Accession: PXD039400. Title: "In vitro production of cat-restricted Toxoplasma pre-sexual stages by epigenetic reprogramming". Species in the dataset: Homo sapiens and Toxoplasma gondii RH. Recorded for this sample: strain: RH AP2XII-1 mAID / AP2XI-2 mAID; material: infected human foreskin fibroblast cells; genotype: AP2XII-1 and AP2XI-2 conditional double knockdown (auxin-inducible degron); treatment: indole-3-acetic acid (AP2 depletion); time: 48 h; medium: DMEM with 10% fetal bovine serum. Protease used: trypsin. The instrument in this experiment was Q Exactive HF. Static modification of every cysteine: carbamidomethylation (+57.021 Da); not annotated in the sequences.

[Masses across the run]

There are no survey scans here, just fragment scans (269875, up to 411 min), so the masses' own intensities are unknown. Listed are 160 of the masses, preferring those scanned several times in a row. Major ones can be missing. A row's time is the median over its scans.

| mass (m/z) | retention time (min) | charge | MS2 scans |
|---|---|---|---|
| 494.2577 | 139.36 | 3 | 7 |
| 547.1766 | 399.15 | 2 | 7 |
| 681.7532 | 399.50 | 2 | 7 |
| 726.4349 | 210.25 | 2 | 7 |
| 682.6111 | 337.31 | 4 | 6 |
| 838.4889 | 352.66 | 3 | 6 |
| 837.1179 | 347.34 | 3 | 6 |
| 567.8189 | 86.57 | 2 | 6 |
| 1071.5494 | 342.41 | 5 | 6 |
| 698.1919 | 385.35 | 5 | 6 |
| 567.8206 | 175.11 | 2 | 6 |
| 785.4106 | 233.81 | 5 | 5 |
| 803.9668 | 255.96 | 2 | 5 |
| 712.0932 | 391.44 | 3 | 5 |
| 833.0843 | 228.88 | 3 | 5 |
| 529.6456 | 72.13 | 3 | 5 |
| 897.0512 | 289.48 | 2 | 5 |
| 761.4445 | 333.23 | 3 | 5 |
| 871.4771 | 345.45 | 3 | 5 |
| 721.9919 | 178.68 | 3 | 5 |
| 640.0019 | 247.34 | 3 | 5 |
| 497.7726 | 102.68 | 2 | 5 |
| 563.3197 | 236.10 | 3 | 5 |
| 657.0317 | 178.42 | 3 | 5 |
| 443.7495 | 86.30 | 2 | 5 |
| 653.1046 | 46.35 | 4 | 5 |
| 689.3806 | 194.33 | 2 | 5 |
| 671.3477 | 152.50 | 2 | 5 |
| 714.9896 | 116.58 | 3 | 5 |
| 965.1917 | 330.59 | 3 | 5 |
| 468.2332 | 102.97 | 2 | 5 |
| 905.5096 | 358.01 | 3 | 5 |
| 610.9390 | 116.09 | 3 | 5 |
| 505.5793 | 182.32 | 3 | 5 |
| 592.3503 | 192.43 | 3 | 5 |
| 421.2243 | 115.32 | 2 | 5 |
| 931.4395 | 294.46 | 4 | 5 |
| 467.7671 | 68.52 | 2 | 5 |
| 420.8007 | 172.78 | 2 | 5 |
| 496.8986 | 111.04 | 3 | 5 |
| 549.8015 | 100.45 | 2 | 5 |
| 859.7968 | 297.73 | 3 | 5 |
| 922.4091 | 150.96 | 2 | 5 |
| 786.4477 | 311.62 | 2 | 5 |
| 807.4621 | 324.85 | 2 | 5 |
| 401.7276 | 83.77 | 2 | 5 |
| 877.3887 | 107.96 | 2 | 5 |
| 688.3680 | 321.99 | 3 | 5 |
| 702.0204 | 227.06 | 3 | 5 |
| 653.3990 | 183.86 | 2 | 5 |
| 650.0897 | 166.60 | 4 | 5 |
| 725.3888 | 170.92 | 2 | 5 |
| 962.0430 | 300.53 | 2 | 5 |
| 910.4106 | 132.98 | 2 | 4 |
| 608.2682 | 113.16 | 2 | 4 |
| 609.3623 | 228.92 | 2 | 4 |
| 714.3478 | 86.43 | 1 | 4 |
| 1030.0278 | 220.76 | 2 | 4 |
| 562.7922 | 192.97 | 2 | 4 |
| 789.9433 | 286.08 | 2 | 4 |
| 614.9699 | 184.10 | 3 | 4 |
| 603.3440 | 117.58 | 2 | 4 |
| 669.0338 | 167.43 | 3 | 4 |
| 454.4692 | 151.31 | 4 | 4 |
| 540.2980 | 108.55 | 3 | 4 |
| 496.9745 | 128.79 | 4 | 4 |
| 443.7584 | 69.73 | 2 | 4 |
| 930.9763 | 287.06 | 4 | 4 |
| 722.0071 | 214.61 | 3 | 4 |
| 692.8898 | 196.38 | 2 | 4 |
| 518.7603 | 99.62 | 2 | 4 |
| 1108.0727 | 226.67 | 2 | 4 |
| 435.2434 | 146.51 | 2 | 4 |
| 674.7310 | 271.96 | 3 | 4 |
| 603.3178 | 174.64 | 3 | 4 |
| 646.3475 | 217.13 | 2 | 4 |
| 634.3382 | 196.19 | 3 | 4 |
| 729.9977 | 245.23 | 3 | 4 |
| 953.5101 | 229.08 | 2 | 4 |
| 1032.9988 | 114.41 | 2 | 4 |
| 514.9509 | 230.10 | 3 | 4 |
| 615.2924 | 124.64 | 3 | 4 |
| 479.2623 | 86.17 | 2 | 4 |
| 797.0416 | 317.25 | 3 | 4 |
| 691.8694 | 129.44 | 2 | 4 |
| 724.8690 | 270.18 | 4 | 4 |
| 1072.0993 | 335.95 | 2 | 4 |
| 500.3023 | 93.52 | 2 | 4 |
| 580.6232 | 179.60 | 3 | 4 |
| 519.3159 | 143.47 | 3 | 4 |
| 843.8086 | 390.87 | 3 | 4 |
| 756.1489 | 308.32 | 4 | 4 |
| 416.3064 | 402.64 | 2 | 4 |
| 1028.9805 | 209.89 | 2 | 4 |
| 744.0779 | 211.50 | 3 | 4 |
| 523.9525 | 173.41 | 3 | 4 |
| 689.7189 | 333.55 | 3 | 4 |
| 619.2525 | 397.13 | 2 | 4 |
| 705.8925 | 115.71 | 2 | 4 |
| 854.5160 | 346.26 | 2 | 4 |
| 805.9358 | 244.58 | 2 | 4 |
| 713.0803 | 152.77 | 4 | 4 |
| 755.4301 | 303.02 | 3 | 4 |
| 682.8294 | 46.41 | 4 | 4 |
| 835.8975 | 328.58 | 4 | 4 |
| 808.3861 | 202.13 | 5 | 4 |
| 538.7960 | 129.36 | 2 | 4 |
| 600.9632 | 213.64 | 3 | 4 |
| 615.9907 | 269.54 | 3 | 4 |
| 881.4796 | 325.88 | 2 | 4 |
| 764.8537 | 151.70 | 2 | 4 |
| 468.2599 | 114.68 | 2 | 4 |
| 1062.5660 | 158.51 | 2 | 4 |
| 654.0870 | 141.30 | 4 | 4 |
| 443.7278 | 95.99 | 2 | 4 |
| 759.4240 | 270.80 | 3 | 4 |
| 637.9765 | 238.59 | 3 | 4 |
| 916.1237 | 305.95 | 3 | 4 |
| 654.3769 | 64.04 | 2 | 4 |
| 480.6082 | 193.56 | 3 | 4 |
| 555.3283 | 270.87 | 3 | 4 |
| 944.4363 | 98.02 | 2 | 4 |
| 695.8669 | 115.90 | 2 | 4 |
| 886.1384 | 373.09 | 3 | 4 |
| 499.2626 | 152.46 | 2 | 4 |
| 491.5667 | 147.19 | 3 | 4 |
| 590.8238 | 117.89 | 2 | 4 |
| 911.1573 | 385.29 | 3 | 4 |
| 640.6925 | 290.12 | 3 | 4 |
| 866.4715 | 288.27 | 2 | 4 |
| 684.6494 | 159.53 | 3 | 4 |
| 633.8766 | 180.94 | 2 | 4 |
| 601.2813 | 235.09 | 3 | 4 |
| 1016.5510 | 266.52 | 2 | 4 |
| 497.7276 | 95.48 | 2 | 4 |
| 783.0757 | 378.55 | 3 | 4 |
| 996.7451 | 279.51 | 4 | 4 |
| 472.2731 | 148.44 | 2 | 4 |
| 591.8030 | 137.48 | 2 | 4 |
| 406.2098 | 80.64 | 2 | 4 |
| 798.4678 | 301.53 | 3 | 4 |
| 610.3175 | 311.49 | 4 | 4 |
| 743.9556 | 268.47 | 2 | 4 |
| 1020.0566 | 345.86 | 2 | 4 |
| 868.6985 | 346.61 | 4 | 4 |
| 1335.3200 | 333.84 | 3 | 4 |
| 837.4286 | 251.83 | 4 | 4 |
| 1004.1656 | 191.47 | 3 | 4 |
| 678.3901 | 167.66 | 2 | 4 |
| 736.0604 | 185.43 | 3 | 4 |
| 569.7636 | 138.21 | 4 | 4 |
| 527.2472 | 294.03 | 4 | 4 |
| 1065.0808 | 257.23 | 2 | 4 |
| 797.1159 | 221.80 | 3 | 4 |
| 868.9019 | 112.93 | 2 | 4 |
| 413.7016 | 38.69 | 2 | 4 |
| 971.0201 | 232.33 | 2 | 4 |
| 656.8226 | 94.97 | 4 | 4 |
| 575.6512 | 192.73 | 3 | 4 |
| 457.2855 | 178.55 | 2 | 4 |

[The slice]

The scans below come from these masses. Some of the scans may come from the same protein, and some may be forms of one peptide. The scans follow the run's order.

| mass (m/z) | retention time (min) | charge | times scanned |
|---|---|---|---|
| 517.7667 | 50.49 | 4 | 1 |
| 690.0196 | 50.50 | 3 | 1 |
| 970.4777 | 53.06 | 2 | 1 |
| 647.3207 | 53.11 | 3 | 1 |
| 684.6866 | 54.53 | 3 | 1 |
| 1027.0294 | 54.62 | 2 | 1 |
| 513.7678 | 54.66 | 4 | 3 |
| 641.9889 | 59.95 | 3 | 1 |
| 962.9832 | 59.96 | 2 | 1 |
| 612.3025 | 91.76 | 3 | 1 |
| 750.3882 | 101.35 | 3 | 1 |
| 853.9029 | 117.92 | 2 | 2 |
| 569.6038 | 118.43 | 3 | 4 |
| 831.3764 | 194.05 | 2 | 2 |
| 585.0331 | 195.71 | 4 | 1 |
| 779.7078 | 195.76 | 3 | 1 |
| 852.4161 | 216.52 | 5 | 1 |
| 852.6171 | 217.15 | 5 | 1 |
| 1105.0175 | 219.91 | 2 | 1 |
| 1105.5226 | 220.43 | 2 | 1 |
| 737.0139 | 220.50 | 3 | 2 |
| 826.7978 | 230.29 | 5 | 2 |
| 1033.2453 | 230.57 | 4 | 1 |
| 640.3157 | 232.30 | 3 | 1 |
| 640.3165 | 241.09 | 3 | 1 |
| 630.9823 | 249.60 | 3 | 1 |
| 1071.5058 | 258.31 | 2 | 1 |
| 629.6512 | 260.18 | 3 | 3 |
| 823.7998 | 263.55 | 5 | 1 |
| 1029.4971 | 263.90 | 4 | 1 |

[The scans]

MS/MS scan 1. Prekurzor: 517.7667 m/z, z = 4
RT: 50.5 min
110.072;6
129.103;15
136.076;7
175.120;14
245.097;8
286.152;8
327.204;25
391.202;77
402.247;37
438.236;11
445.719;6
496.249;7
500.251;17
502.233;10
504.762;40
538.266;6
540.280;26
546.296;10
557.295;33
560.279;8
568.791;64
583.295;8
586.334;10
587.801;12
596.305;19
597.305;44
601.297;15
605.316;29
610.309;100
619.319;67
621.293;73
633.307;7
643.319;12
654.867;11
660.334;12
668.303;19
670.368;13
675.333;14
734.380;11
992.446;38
Match: KVGIEQTHDAGTPITEPM(ox)K (fairly high)
Fragment ions:
y3: 391.202
y5: 621.293
y6: 734.380
b9^2: 504.762
b10^2: 540.280
b11^2: 568.791
b12^2: 619.319
y1-18: 129.103
y3-64: 327.204
y4-18: 502.233
y5-64: 557.295
b9-17^2: 496.249
b11-17^2: 560.279
b12-18^2: 610.309
int PM(ox): 245.097
imm H: 110.072

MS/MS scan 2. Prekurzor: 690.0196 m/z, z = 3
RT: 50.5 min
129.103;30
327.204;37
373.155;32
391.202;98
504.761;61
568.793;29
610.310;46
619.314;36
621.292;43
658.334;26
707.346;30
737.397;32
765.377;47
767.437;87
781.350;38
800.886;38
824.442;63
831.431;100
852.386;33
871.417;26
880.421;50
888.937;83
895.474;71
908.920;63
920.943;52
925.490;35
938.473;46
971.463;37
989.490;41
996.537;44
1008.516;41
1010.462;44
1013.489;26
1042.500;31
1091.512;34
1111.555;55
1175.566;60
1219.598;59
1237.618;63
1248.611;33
The same neutral mass as scan 1, at another charge and at about the same time. Shared peaks include that scan's b9^2, b11^2, b12^2, y3 and y5.
Match: KVGIEQTHDAGTPITEPM(ox)K (high)
Fragment ions:
y3: 391.202
y5: 621.292
y7: 831.431
y11: 1175.566
y13^2: 707.346
y17^2: 920.943
b9: 1008.516
b9^2: 504.761
b11^2: 568.793
b12: 1237.618
b12^2: 619.314
y1-18: 129.103
y3-64: 327.204
y7-64: 767.437
y10-64: 996.537
b12-18^2: 610.310

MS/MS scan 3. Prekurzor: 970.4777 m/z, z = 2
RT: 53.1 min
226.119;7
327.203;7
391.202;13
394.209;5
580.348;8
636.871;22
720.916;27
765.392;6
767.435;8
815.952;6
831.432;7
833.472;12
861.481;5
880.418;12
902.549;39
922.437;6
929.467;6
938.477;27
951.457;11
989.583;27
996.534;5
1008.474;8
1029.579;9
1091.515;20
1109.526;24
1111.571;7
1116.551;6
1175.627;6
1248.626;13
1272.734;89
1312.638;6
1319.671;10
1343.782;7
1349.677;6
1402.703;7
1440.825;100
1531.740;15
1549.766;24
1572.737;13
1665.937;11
Compared with scan 2, the neutral mass is about 128.10 Da lighter. Recurring here: that scan's y3 and y7. Moved by the same mass: scan 2's b9 to 880.418 (b8 here), b12 to 1109.526 (b11 here).
Match: VGIEQTHDAGTPITEPM(ox)K (fairly high)
Fragment ions:
y3: 391.202
y7: 831.432
y12: 1312.638
b7: 765.392
b8: 880.418
b9: 951.457
b10: 1008.474
b11: 1109.526
b13: 1319.671
b15: 1549.766
y3-64: 327.203
y7-64: 767.435
y10-64: 996.534
y11-64: 1111.571
y12-64: 1248.626
y13-64: 1349.677
b11-18: 1091.515
b14-18: 1402.703
b15-18: 1531.740
p-64^2: 938.477

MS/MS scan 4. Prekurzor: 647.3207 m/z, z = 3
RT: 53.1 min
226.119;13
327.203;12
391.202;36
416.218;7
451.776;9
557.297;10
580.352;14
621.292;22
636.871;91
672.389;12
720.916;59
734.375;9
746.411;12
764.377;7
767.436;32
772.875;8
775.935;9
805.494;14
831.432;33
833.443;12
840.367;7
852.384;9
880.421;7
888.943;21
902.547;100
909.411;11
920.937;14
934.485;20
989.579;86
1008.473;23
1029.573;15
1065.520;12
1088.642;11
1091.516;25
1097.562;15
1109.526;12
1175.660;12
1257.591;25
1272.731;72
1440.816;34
Same neutral mass as scan 3, at another charge and at about the same time. The peaks in common include scan 3's b8, b10, b11, y3 and y7.
Match: VGIEQTHDAGTPITEPM(ox)K (fairly high)
Fragment ions:
y3: 391.202
y5: 621.292
y6: 734.375
y7: 831.432
y7^2: 416.218
y17^2: 920.937
b8: 880.421
b10: 1008.473
b11: 1109.526
y3-64: 327.203
y5-64: 557.297
y7-64: 767.436
y17-64^2: 888.943
b11-18: 1091.516
Another precursor seems to contribute: SSVPQPAPSVSPPKPAPAPK [z=3] - y8 805.494, y9 902.547, y10 989.579, y11 1088.642, y13 1272.731, y15 1440.816

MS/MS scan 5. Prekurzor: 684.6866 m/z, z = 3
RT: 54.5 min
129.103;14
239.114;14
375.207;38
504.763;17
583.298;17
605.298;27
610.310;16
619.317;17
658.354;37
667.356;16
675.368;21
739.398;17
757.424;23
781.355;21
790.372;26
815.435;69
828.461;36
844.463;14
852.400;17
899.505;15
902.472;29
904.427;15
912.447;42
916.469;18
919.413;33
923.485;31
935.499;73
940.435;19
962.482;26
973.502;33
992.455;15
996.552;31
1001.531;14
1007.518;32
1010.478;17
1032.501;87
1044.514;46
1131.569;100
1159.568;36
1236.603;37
Relative to scan 2, this peptide measures about 16.00 Da lighter. Recurring here: scan 2's b9^2 and b12^2. Shifted by that mass: that scan's y3 to 375.207, y5 to 605.298, y7 to 815.435, y11 to 1159.568.
Match: KVGIEQTHDAGTPITEPMK (fairly high)
Fragment ions:
y3: 375.207
y5: 605.298
y7: 815.435
y9: 973.502
y11: 1159.568
y18^2: 962.482
b9^2: 504.763
b12^2: 619.317
y1-18: 129.103
y17-17^2: 904.427
b7-17: 739.398
b12-18^2: 610.310

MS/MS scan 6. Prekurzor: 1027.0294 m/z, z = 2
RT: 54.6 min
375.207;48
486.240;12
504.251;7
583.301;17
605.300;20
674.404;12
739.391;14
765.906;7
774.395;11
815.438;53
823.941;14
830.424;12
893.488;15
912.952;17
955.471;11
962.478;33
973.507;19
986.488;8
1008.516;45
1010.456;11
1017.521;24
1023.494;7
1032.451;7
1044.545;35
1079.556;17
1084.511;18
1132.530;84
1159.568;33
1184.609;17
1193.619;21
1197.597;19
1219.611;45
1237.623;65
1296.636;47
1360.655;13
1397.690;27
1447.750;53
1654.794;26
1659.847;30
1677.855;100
Match: KVGIEQTHDAGTPITEPMK at M+1 (high)
Fragment ions:
y3: 375.207
y4: 504.251
y5: 605.300
y7: 815.438
y9: 973.507
y10: 1044.545
y11: 1159.568
y12: 1296.636
y13: 1397.690
y15: 1654.794
y17^2: 912.952
y18^2: 962.478
b8: 893.488
b9: 1008.516
b10: 1079.556
b12: 1237.623
b14: 1447.750
b16: 1677.855
y4-18: 486.240
b12-18: 1219.611
b15-18^2: 765.906
b16-18: 1659.847
b16-18^2: 830.424
p-18^2: 1017.521

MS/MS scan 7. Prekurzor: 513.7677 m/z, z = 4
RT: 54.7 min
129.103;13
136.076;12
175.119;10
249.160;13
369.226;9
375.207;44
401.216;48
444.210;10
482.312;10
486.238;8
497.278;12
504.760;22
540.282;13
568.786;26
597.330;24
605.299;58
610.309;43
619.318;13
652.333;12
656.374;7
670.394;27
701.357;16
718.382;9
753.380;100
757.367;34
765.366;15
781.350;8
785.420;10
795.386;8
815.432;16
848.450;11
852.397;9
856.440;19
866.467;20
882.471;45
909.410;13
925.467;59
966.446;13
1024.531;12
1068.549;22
Same neutral mass as scan 5, in a different charge state and at about the same time. The peaks in common include that scan's b9^2, b12^2, y3, y5 and y7.
Match: KVGIEQTHDAGTPITEPMK (fairly high)
Fragment ions:
y3: 375.207
y5: 605.299
y6: 718.382
y7: 815.432
b9^2: 504.760
b10^2: 540.282
b11^2: 568.786
b12^2: 619.318
y1-18: 129.103
y4-18: 486.238
y6-17: 701.357
b12-18^2: 610.309
Another precursor seems to contribute: LVEKGEPDGVLPER [z=3] - y1 175.119, y3 401.216, y6 670.394, y7 785.420, y8 882.471, b9 925.467, b10 1024.531

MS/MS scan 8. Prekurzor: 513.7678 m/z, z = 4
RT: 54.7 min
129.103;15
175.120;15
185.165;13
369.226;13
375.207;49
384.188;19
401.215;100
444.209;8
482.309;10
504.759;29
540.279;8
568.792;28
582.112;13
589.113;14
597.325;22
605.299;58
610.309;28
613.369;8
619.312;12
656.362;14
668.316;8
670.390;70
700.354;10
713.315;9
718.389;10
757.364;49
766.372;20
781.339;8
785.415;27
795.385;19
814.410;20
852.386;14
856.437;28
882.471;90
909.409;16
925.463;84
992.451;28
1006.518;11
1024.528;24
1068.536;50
Same precursor as scan 7 and at about the same time. Recurring here: that scan's b9^2, b10^2, b11^2, b12^2, y3, y5 and y6.
Match: KVGIEQTHDAGTPITEPMK (fairly high)
Fragment ions:
y3: 375.207
y5: 605.299
y6: 718.389
b9^2: 504.759
b10^2: 540.279
b11^2: 568.792
b12^2: 619.312
y1-18: 129.103
b12-18^2: 610.309
Another precursor seems to contribute: LVEKGEPDGVLPER [z=3] - y1 175.120, y3 401.215, y5 613.369, b6 656.362, y6 670.390, y7 785.415, y8 882.471, b9 925.463, b10 1024.528, y10 1068.536

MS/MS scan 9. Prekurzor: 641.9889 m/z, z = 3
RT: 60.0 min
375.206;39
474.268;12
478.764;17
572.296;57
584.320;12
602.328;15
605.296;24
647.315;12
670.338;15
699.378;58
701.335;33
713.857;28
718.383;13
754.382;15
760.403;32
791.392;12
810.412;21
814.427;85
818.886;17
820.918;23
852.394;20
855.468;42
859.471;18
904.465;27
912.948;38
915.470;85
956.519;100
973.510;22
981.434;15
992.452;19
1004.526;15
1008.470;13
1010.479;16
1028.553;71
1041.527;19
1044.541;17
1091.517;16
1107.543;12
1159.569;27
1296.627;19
Relative to scan 4, this peptide measures about 16.00 Da lighter. Shared peaks include that scan's b10. Moved by the same mass, divided by the ion's charge: scan 4's y3 to 375.206, y5 to 605.296, y6 to 718.383, y17^2 to 912.948.
Match: VGIEQTHDAGTPITEPMK (high)
Fragment ions:
y3: 375.206
y5: 605.296
y6: 718.383
y9: 973.510
y10: 1044.541
y11: 1159.569
y12: 1296.627
y17^2: 912.948
b10: 1008.470
y15-18^2: 818.886
b11-18: 1091.517

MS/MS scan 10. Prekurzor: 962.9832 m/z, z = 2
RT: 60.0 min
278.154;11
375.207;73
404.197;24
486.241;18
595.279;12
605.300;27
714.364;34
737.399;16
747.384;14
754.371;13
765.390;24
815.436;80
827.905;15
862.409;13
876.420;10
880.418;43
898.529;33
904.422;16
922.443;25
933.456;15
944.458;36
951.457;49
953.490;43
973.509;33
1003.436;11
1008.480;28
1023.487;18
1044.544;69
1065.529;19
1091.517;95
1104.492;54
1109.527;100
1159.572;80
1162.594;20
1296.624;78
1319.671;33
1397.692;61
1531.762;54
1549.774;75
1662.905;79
Match: VGIEQTHDAGTPITEPMK at M+1 (high)
Fragment ions:
y2: 278.154
y3: 375.207
y5: 605.300
y7: 815.436
y9: 973.509
y10: 1044.544
y11: 1159.572
y12: 1296.624
b7: 765.390
b8: 880.418
b9: 951.457
b10: 1008.480
b11: 1109.527
b13: 1319.671
y4-18: 486.241
y14-18^2: 754.371
b7-18: 747.384
b8-18: 862.409
b11-18: 1091.517
b12-17^2: 595.279
a7: 737.399

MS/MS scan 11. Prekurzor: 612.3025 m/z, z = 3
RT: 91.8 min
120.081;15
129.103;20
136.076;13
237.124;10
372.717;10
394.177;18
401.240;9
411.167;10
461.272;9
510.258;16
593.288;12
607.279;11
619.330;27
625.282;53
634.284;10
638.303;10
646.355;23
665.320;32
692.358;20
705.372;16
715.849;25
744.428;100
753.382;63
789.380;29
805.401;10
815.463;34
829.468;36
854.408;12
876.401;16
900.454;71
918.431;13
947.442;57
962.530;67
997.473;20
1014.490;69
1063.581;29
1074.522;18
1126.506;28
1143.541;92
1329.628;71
Match: KEFTSVENFKDEFSK (high)
Fragment ions:
y4: 510.258
y5: 625.282
y6: 753.382
y7: 900.454
y8: 1014.490
y9: 1143.541
y11: 1329.628
y11^2: 665.320
y12^2: 715.849
y13^2: 789.380
b5: 593.288
b6: 692.358
y1-18: 129.103
y5-18: 607.279
y8-17: 997.473
y9-17: 1126.506
b8-17: 918.431
imm F: 120.081

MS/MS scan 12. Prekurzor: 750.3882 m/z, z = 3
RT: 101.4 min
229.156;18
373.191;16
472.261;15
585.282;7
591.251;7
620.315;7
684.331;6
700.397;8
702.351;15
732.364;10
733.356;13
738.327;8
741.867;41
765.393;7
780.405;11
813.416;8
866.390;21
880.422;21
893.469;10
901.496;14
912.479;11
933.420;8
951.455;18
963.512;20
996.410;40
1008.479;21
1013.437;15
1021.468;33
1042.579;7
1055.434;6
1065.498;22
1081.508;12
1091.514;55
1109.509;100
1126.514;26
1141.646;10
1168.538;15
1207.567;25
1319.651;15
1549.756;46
Relative to scan 3, this peptide measures about 309.20 Da heavier. Recurring here: that scan's b7, b8, b9, b10, b13 and b15.
Match: VGIEQTHDAGTPITEPM(ox)KVPL (fairly high)
Fragment ions:
y2: 229.156
b7: 765.393
b8: 880.422
b9: 951.455
b10: 1008.479
b13: 1319.651
b15: 1549.756
y8-18: 912.479
b11-18: 1091.514
b14-17^2: 702.351
int PM(ox)K: 373.191
int PM(ox)KV: 472.261

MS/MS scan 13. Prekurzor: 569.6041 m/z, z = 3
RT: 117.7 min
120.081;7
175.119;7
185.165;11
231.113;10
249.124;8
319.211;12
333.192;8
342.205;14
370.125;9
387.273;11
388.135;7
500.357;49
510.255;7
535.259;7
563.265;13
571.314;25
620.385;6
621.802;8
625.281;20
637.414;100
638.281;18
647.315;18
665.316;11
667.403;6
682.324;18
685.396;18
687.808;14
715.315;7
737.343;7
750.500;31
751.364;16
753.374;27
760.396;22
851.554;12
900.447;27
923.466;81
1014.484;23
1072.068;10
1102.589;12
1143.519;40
Compared with scan 11, this peptide measures about 128.10 Da lighter. The peaks in common include that scan's y4, y5, y6, y7, y8, y9 and y11^2.
Match: EFTSVENFKDEFSK (high)
Fragment ions:
y4: 510.255
y5: 625.281
y6: 753.374
y7: 900.447
y8: 1014.484
y9: 1143.519
y10^2: 621.802
y11^2: 665.316
y9-18^2: 563.265
a2: 249.124
imm F: 120.081

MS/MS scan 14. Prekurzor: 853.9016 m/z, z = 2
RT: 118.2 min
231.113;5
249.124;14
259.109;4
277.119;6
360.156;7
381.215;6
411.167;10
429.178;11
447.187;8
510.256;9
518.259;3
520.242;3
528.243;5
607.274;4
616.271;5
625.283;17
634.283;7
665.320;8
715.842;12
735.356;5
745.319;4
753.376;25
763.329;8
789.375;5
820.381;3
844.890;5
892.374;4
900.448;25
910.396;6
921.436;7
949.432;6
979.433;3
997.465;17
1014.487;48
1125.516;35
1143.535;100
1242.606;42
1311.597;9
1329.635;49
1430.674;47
The same neutral mass as scan 13, in a different charge state. Recurring here: scan 13's y4, y5, y6, y7, y8, y9 and y11^2.
Match: EFTSVENFKDEFSK (high)
Fragment ions:
y3: 381.215
y4: 510.256
y5: 625.283
y6: 753.376
y7: 900.448
y8: 1014.487
y9: 1143.535
y10: 1242.606
y11: 1329.635
y11^2: 665.320
y12: 1430.674
y12^2: 715.842
y13^2: 789.375
b2: 277.119
y5-18: 607.274
y6-18: 735.356
y8-17: 997.465
y9-18: 1125.516
b2-18: 259.109
b3-18: 360.156
b4-18: 447.187
a2: 249.124
p-18^2: 844.890
int FKDE: 520.242

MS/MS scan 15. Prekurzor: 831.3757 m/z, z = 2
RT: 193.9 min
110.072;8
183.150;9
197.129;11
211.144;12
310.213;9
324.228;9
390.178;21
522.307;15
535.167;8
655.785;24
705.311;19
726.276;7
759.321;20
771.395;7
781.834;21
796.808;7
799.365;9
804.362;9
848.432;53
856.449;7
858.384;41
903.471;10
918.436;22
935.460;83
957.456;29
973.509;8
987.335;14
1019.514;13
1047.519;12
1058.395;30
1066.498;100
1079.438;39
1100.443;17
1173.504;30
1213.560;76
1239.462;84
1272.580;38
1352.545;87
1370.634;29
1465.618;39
Match: VPLLCCDVWEHAY (high)
Fragment ions:
y3: 390.178
y5: 705.311
y6: 804.362
y8: 1079.438
y9: 1239.462
y10: 1352.545
y11: 1465.618
y12^2: 781.834
b2: 197.129
b3: 310.213
b7: 858.384
b8: 957.456
b10: 1272.580
int PL-28: 183.150
int PL: 211.144
int PLL: 324.228
int CCDV: 535.167
int PLLCCD: 759.321
imm H: 110.072

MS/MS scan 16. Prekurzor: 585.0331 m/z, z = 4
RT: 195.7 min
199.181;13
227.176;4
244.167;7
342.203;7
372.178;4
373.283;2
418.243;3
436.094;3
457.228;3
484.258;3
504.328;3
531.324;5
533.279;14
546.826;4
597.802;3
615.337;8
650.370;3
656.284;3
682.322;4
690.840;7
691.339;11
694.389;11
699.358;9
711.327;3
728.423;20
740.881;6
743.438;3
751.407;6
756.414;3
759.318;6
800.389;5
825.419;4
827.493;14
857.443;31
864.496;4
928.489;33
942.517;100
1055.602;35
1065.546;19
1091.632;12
Match: VPLLCCDVWEHAYYLDRK (fairly high)
Fragment ions:
y3: 418.243
y4: 531.324
y5: 694.389
y6: 857.443
y7: 928.489
y8: 1065.546
y8^2: 533.279
y9^2: 597.802
y10^2: 690.840
y10-17^2: 682.322
int CCD: 436.094
int PLLC: 484.258
int PLLCCD: 759.318
y10^2 13C: 691.339

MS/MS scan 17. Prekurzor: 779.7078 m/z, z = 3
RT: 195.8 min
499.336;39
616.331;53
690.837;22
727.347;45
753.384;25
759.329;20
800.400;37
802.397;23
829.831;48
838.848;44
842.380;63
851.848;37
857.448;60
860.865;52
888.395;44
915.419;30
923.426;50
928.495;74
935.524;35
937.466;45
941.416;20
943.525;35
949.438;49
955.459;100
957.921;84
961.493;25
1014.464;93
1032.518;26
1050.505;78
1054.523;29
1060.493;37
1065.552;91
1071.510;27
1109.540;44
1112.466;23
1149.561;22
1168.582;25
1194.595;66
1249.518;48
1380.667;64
Same neutral mass as scan 16, at another charge and at about the same time. Shared peaks include that scan's y6, y7, y8 and y10^2.
Match: VPLLCCDVWEHAYYLDRK (fairly high)
Fragment ions:
y6: 857.448
y7: 928.495
y8: 1065.552
y9: 1194.595
y10: 1380.667
y10^2: 690.837
y14^2: 957.921
y15^2: 1014.464

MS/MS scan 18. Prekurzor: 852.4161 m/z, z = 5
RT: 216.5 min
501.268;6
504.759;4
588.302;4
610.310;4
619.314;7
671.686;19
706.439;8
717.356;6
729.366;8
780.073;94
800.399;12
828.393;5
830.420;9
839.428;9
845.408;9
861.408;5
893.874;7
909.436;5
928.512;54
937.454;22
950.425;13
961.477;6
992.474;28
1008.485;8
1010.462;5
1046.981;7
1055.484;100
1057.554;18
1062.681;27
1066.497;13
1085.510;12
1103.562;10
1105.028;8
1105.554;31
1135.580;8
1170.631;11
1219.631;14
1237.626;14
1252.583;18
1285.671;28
Compared with scan 2, this peptide measures about 2190.01 Da heavier. Recurring here: that scan's b9^2, b12 and b12^2.
Match: KVGIEQTHDAGTPITEPM(ox)KVPLLCCDVWEHAYYLDR (fairly high)
Fragment ions:
y5: 729.366
y6: 800.399
y7: 937.454
y8: 1066.497
y9: 1252.583
y13^2: 893.874
y14^2: 950.425
y16^2: 1055.484
y17^2: 1105.028
b9^2: 504.759
b12: 1237.626
b12^2: 619.314
b16^2: 839.428
b18^2: 961.477
y16-17^2: 1046.981
b12-18: 1219.631
b12-18^2: 610.310
b16-18^2: 830.420

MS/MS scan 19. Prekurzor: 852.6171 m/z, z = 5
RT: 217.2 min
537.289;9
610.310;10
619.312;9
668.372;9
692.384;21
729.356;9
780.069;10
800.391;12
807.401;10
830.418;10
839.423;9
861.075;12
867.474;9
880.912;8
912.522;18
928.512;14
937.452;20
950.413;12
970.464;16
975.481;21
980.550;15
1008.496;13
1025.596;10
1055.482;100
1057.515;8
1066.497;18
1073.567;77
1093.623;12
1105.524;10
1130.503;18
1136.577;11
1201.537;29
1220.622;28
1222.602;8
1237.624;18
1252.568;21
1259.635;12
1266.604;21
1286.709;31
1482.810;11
Match: KVGIEQTHDAGTPITEPM(ox)KVPLLCCDVWEHAYYLDR at M+1 (fairly high)
Fragment ions:
y5: 729.356
y6: 800.391
y7: 937.452
y8: 1066.497
y9: 1252.568
y14^2: 950.413
y16^2: 1055.482
y20^3: 861.075
y23^3: 975.481
b9: 1008.496
b11: 1136.577
b12: 1237.624
b12^2: 619.312
b16^2: 839.423
b12-18^2: 610.310
b16-18^2: 830.418

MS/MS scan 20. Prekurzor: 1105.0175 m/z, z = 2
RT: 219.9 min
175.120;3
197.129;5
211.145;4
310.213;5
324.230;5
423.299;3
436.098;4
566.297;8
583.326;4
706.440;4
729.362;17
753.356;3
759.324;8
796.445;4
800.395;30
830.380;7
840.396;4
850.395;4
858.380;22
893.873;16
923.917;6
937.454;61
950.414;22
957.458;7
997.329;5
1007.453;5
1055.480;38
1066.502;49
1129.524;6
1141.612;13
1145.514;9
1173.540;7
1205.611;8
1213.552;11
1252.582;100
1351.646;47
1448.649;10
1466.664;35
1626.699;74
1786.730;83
Relative to scan 17, the neutral mass is about 128.08 Da lighter. Shifted by that mass, divided by the ion's charge: scan 17's y6 to 729.362 (y5 here), y8 to 937.454 (y7 here), y9 to 1066.502 (y8 here), y10 to 1252.582 (y9 here), y14^2 to 893.873 (y13^2 here).
Match: VPLLCCDVWEHAYYLDR (high)
Fragment ions:
y1: 175.120
y4: 566.297
y5: 729.362
y6: 800.395
y7: 937.454
y8: 1066.502
y9: 1252.582
y10: 1351.646
y11: 1466.664
y12: 1626.699
y13: 1786.730
y13^2: 893.873
y14^2: 950.414
y16^2: 1055.480
b2: 197.129
b3: 310.213
b4: 423.299
b5: 583.326
b7: 858.380
b8: 957.458
y11-18: 1448.649
int PL: 211.145
int PLL: 324.230
int CCD: 436.098
int PLLCCD: 759.324

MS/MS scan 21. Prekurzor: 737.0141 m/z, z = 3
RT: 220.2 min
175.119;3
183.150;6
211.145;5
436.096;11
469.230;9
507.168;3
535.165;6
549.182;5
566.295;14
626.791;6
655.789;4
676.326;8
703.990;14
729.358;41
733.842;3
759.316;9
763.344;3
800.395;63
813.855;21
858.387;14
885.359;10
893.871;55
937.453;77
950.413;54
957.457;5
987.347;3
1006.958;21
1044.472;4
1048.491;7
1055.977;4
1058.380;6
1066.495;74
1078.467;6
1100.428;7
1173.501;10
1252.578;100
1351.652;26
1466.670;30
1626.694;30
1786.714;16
Same neutral mass as scan 20, at another charge and at about the same time. The peaks in common include that scan's y7, y8, y9, y10, y11, y12, y13^2 and y14^2.
Match: VPLLCCDVWEHAYYLDR (high)
Fragment ions:
y1: 175.119
y4: 566.295
y5: 729.358
y6: 800.395
y7: 937.453
y7^2: 469.230
y8: 1066.495
y9: 1252.578
y9^2: 626.791
y10: 1351.652
y10^2: 676.326
y11: 1466.670
y11^2: 733.842
y12: 1626.694
y12^2: 813.855
y13^2: 893.871
y14^2: 950.413
y15^2: 1006.958
y16^3: 703.990
b7: 858.387
b8: 957.457
y8-18: 1048.491
y13-17^2: 885.359
int PL-28: 183.150
int PL: 211.145
int CCD: 436.096
int CCDV: 535.165
int LCCD: 549.182
int PLLCCD: 759.316

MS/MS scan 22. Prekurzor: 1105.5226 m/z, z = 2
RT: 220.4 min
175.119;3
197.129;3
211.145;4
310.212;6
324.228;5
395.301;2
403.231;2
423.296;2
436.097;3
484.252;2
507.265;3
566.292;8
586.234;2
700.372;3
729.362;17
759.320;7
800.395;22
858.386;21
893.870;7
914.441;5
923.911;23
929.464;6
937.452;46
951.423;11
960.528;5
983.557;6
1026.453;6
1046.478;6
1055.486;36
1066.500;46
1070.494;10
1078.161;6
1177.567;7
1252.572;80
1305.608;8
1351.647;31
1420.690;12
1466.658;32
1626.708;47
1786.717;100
Match: VPLLCCDVWEHAYYLDR at M+1 (high)
Fragment ions:
y1: 175.119
y3: 403.231
y4: 566.292
y5: 729.362
y6: 800.395
y7: 937.452
y8: 1066.500
y9: 1252.572
y10: 1351.647
y11: 1466.658
y12: 1626.708
y13: 1786.717
y13^2: 893.870
y16^2: 1055.486
b2: 197.129
b3: 310.212
b4: 423.296
b7: 858.386
y16-18^2: 1046.478
b15-18^2: 951.423
a4: 395.301
int PL: 211.145
int PLL: 324.228
int CCD: 436.097
int PLLCCD: 759.320

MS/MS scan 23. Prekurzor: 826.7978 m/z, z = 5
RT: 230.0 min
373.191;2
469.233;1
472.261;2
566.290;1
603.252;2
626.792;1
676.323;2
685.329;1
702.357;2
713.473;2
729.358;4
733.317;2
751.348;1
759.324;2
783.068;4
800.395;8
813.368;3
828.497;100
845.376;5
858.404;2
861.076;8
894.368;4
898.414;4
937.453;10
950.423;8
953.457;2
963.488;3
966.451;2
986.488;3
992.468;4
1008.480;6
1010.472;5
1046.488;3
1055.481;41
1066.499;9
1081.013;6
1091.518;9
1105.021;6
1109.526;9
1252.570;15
Relative to scan 18, this peptide measures about 128.09 Da lighter. The peaks in common include scan 18's y5, y6, y7, y8, y9, y14^2, y16^2 and y17^2. Moved by the same mass: that scan's b12 to 1109.526 (b11 here).
Match: VGIEQTHDAGTPITEPM(ox)KVPLLCCDVWEHAYYLDR (fairly high)
Fragment ions:
y4: 566.290
y5: 729.358
y6: 800.395
y7: 937.453
y7^2: 469.233
y8: 1066.499
y9: 1252.570
y9^2: 626.792
y10^2: 676.323
y14^2: 950.423
y16^2: 1055.481
y17^2: 1105.021
y20^3: 861.076
b10: 1008.480
b11: 1109.526
y16-18^2: 1046.488
b11-18: 1091.518
int PM(ox)K: 373.191
int PM(ox)KV: 472.261

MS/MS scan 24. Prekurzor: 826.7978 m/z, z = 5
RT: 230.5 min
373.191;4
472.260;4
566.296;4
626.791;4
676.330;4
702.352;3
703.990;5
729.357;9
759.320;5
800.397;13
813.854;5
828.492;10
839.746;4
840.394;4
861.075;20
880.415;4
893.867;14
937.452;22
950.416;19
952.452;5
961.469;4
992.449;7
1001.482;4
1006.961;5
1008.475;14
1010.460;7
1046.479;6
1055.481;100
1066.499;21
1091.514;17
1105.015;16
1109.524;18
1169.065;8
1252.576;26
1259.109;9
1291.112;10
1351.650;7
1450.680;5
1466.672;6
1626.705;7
Same precursor as scan 23. Recurring here: that scan's y8, y9, y9^2, y10^2, y14^2, y16^2, y17^2 and y20^3.
Match: VGIEQTHDAGTPITEPM(ox)KVPLLCCDVWEHAYYLDR (high)
Fragment ions:
y4: 566.296
y5: 729.357
y6: 800.397
y7: 937.452
y8: 1066.499
y9: 1252.576
y9^2: 626.791
y10: 1351.650
y10^2: 676.330
y11: 1466.672
y12: 1626.705
y12^2: 813.854
y13^2: 893.867
y14^2: 950.416
y15^2: 1006.961
y16^2: 1055.481
y16^3: 703.990
y17^2: 1105.015
y18^2: 1169.065
y20^2: 1291.112
y20^3: 861.075
b8: 880.415
b10: 1008.475
b11: 1109.524
b18^2: 961.469
y16-18^2: 1046.479
y20-64^2: 1259.109
b11-18: 1091.514
b14-17^2: 702.352
int PM(ox)K: 373.191
int PM(ox)KV: 472.260
int PLLCCD: 759.320

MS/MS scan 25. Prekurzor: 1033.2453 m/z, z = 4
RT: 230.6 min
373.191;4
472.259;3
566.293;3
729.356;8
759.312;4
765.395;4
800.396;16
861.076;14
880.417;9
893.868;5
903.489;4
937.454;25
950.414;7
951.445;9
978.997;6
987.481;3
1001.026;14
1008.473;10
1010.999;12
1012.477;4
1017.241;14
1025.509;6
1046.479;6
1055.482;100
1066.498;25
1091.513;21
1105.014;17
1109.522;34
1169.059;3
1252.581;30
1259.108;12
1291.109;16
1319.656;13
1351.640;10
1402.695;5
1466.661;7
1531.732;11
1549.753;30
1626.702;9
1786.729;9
Same neutral mass as scan 23, at another charge. The peaks in common include that scan's y6, y7, y8, y9, y14^2, y16^2, y17^2 and y20^3.
Match: VGIEQTHDAGTPITEPM(ox)KVPLLCCDVWEHAYYLDR (high)
Fragment ions:
y4: 566.293
y5: 729.356
y6: 800.396
y7: 937.454
y8: 1066.498
y9: 1252.581
y10: 1351.640
y11: 1466.661
y12: 1626.702
y13: 1786.729
y13^2: 893.868
y14^2: 950.414
y16^2: 1055.482
y17^2: 1105.014
y18^2: 1169.059
y20^2: 1291.109
y20^3: 861.076
b7: 765.395
b8: 880.417
b9: 951.445
b10: 1008.473
b11: 1109.522
b13: 1319.656
b15: 1549.753
b19^2: 1010.999
y16-18^2: 1046.479
y20-64^2: 1259.108
b11-18: 1091.513
b14-18: 1402.695
b15-18: 1531.732
p-64^4: 1017.241
int PM(ox)K: 373.191
int PM(ox)KV: 472.259
int PLLCCD: 759.312

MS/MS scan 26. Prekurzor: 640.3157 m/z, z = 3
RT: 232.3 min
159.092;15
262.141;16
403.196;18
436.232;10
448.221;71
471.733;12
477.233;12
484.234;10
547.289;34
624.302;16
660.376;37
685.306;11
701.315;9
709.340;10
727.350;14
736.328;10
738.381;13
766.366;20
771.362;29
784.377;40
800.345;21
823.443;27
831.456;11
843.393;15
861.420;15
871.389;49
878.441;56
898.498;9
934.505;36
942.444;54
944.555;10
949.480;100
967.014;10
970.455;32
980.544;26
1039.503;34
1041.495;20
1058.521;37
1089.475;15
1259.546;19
Match: VAAGHFGSGWAW(diox)LVWDK (fairly high)
Fragment ions:
y2: 262.141
y3: 448.221
y4: 547.289
y5: 660.376
y6: 878.441
y7: 949.480
b5: 436.232
b8: 727.350
b9: 784.377
b10: 970.455
b11: 1041.495
y6-17: 861.420
b8-18: 709.340
b9-18: 766.366
int AW(diox)L: 403.196
imm W: 159.092

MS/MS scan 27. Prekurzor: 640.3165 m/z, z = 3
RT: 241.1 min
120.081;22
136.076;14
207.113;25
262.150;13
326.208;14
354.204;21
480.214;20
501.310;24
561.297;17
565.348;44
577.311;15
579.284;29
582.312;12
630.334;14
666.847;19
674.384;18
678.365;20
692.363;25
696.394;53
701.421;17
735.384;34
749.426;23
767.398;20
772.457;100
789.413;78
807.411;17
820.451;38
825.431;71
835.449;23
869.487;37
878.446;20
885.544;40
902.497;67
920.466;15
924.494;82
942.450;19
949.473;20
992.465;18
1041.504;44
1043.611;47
Match: VAAGHFGSGWAWLVW(diox)DK (very low)
Fragment ions:
y3: 480.214
y4: 579.284
y5: 692.363
y6: 878.446
y7: 949.473
b11: 1041.504
imm F: 120.081

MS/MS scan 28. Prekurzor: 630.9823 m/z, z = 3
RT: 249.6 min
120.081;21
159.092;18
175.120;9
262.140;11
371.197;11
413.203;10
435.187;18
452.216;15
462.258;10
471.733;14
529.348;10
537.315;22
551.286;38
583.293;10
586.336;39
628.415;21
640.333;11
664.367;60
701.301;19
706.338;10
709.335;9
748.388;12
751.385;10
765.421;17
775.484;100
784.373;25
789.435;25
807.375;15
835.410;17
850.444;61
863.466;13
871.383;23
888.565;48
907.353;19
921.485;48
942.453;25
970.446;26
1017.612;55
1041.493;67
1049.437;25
Relative to scan 26, the neutral mass is about 28.00 Da lighter. Shared peaks include scan 26's b9, b10, b11 and y2. Shifted by that mass: that scan's y6 to 850.444, y7 to 921.485.
Match: VAAGHFGSGWAWLVW(kyn)DK (fairly high)
Fragment ions:
y2: 262.140
y3: 452.216
y4: 551.286
y5: 664.367
y6: 850.444
y7: 921.485
b6: 583.293
b9: 784.373
b10: 970.446
b11: 1041.493
y3-17: 435.187
b8-18: 709.335
a10: 942.453
imm F: 120.081
imm W: 159.092

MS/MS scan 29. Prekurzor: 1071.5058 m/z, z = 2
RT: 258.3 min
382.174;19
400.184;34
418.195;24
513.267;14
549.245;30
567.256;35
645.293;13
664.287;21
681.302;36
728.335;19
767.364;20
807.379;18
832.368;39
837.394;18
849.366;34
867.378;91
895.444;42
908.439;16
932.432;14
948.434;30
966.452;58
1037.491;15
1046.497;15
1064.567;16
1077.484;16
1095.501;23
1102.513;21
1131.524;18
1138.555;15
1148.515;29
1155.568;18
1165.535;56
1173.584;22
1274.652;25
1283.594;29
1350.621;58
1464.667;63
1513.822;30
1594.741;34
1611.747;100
Match: TSTGAIFNNAAQVWNHTFY (high)
Fragment ions:
y4: 567.256
y5: 681.302
y6: 867.378
y7: 966.452
y9: 1165.535
y11: 1350.621
y12: 1464.667
y13: 1611.747
b5: 418.195
y4-18: 549.245
y6-18: 849.366
y7-18: 948.434
y8-17: 1077.484
y9-17: 1148.515
b5-18: 400.184
b6-18: 513.267

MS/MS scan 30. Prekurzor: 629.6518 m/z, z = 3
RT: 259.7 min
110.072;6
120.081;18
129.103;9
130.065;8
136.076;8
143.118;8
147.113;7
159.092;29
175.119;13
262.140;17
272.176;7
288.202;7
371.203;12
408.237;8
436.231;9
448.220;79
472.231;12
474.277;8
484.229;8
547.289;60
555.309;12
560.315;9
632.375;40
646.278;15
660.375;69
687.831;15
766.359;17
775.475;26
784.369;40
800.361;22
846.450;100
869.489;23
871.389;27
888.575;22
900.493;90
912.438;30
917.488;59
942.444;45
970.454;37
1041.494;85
Against scan 28, this peptide measures about 3.99 Da lighter. Recurring here: scan 28's b9, b10, b11 and y2. Shifted by that mass: that scan's y3 to 448.220, y4 to 547.289, y5 to 660.375, y6 to 846.450, y7 to 917.488.
Match: VAAGHFGSGWAWLVWDK (high)
Fragment ions:
y1: 147.113
y2: 262.140
y3: 448.220
y4: 547.289
y5: 660.375
y6: 846.450
y7: 917.488
b5: 436.231
b9: 784.369
b10: 970.454
b11: 1041.494
y1-18: 129.103
b9-18: 766.359
a2: 143.118
a5: 408.237
imm H: 110.072
imm F: 120.081
imm W: 159.092

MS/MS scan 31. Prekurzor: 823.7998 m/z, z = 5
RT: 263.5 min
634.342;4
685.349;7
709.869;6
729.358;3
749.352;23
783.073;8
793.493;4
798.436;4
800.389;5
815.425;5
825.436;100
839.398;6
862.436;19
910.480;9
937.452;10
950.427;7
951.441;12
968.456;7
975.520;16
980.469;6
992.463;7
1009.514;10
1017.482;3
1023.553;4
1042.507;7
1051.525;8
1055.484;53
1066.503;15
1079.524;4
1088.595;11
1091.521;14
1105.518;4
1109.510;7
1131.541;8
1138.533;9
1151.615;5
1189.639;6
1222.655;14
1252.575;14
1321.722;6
Match: VGIEQTHDAGTPITEPMKVPLLCCDVWEHAYYLDR at M+1 (fairly high)
Fragment ions:
y5: 729.358
y6: 800.389
y7: 937.452
y8: 1066.503
y9: 1252.575
y14^2: 950.427
y16^2: 1055.484
b9: 951.441
b11: 1109.510
b20^2: 1051.525
b29^3: 1105.518
b11-18: 1091.521
b20-18^2: 1042.507

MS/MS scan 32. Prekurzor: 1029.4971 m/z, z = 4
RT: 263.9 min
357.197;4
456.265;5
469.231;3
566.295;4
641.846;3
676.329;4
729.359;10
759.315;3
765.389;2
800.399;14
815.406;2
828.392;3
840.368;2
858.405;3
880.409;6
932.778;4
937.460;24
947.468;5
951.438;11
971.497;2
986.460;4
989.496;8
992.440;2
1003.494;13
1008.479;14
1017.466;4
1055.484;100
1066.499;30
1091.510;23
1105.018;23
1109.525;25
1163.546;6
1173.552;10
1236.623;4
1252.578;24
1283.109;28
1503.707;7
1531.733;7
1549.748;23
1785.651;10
Match: VGIEQTHDAGTPITEPMKVPLLCCDVWEHAYYLDR at M+1 (fairly high)
Fragment ions:
y4: 566.295
y5: 729.359
y6: 800.399
y7: 937.460
y7^2: 469.231
y8: 1066.499
y9: 1252.578
y10^2: 676.329
y16^2: 1055.484
y17^2: 1105.018
y20^2: 1283.109
b7: 765.389
b8: 880.409
b10: 1008.479
b11: 1109.525
b15: 1549.748
b11-18: 1091.510
b15-18: 1531.733
int PMK: 357.197
int PMKV: 456.265
int PLLCCD: 759.315

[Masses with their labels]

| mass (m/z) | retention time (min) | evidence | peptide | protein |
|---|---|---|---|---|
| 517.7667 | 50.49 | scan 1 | KVGIEQTHDAGTPITEPM(ox)K | Superoxide dismutase (A0A0F7V5R2) |
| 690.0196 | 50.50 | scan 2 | KVGIEQTHDAGTPITEPM(ox)K | Superoxide dismutase (A0A0F7V5R2) |
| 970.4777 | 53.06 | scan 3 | VGIEQTHDAGTPITEPM(ox)K | Superoxide dismutase (A0A0F7V5R2) |
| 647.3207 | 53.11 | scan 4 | VGIEQTHDAGTPITEPM(ox)K | Superoxide dismutase (A0A0F7V5R2) |
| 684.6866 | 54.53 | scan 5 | KVGIEQTHDAGTPITEPMK | Superoxide dismutase (A0A0F7V5R2) |
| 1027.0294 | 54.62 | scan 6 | KVGIEQTHDAGTPITEPMK at M+1 | Superoxide dismutase (A0A0F7V5R2) |
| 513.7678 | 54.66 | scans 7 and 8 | KVGIEQTHDAGTPITEPMK | Superoxide dismutase (A0A0F7V5R2) |
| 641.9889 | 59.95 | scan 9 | VGIEQTHDAGTPITEPMK | Superoxide dismutase (A0A0F7V5R2) |
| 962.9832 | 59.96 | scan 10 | VGIEQTHDAGTPITEPMK at M+1 | Superoxide dismutase (A0A0F7V5R2) |
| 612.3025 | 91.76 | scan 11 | KEFTSVENFKDEFSK | Superoxide dismutase (A0A0F7V5R2) |
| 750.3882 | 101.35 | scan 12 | VGIEQTHDAGTPITEPM(ox)KVPL | Superoxide dismutase (A0A0F7V5R2) |
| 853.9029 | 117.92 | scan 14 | EFTSVENFKDEFSK | Superoxide dismutase (A0A0F7V5R2) |
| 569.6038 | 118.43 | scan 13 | EFTSVENFKDEFSK | Superoxide dismutase (A0A0F7V5R2) |
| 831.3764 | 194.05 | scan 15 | VPLLCCDVWEHAY | Superoxide dismutase (A0A0F7V5R2) |
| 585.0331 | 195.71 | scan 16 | VPLLCCDVWEHAYYLDRK | Superoxide dismutase (A0A0F7V5R2) |
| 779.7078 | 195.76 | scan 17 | VPLLCCDVWEHAYYLDRK | Superoxide dismutase (A0A0F7V5R2) |
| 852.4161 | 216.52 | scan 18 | KVGIEQTHDAGTPITEPM(ox)KVPLLCCDVWEHAYYLDR | Superoxide dismutase (A0A0F7V5R2) |
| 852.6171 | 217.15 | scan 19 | KVGIEQTHDAGTPITEPM(ox)KVPLLCCDVWEHAYYLDR at M+1 | Superoxide dismutase (A0A0F7V5R2) |
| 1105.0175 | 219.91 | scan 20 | VPLLCCDVWEHAYYLDR | Superoxide dismutase (A0A0F7V5R2) |
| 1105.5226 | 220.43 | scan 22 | VPLLCCDVWEHAYYLDR at M+1 | Superoxide dismutase (A0A0F7V5R2) |
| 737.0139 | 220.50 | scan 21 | VPLLCCDVWEHAYYLDR | Superoxide dismutase (A0A0F7V5R2) |
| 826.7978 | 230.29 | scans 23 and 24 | VGIEQTHDAGTPITEPM(ox)KVPLLCCDVWEHAYYLDR | Superoxide dismutase (A0A0F7V5R2) |
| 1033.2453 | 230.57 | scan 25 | VGIEQTHDAGTPITEPM(ox)KVPLLCCDVWEHAYYLDR | Superoxide dismutase (A0A0F7V5R2) |
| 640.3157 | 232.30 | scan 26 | VAAGHFGSGWAW(diox)LVWDK | Superoxide dismutase (A0A0F7V5R2) |
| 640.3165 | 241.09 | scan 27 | VAAGHFGSGWAWLVW(diox)DK (only a guess) | Superoxide dismutase (A0A0F7V5R2), if the peptide is right |
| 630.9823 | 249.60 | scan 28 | VAAGHFGSGWAWLVW(kyn)DK | Superoxide dismutase (A0A0F7V5R2) |
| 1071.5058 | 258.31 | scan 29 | TSTGAIFNNAAQVWNHTFY | Superoxide dismutase (A0A0F7V5R2) |
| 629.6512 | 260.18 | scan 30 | VAAGHFGSGWAWLVWDK | Superoxide dismutase (A0A0F7V5R2) |
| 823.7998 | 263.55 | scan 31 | VGIEQTHDAGTPITEPMKVPLLCCDVWEHAYYLDR at M+1 | Superoxide dismutase (A0A0F7V5R2) |
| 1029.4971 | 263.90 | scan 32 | VGIEQTHDAGTPITEPMKVPLLCCDVWEHAYYLDR at M+1 | Superoxide dismutase (A0A0F7V5R2) |

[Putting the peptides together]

- Scans 1, 2, 3, 4, 5, 6, 7, 8, 9, 10, 11, 12, 13, 14, 15, 16, 17, 18, 19, 20, 21, 22, 23, 24, 25, 26, 28, 29, 30, 31 and 32: 12 peptides of Superoxide dismutase (BN1205_101410, A0A0F7V5R2, Toxoplasma gondii). These scans cover residues 59-77, 102-133 and 137-173 of its 201 residues. Scan 27 may belong here too.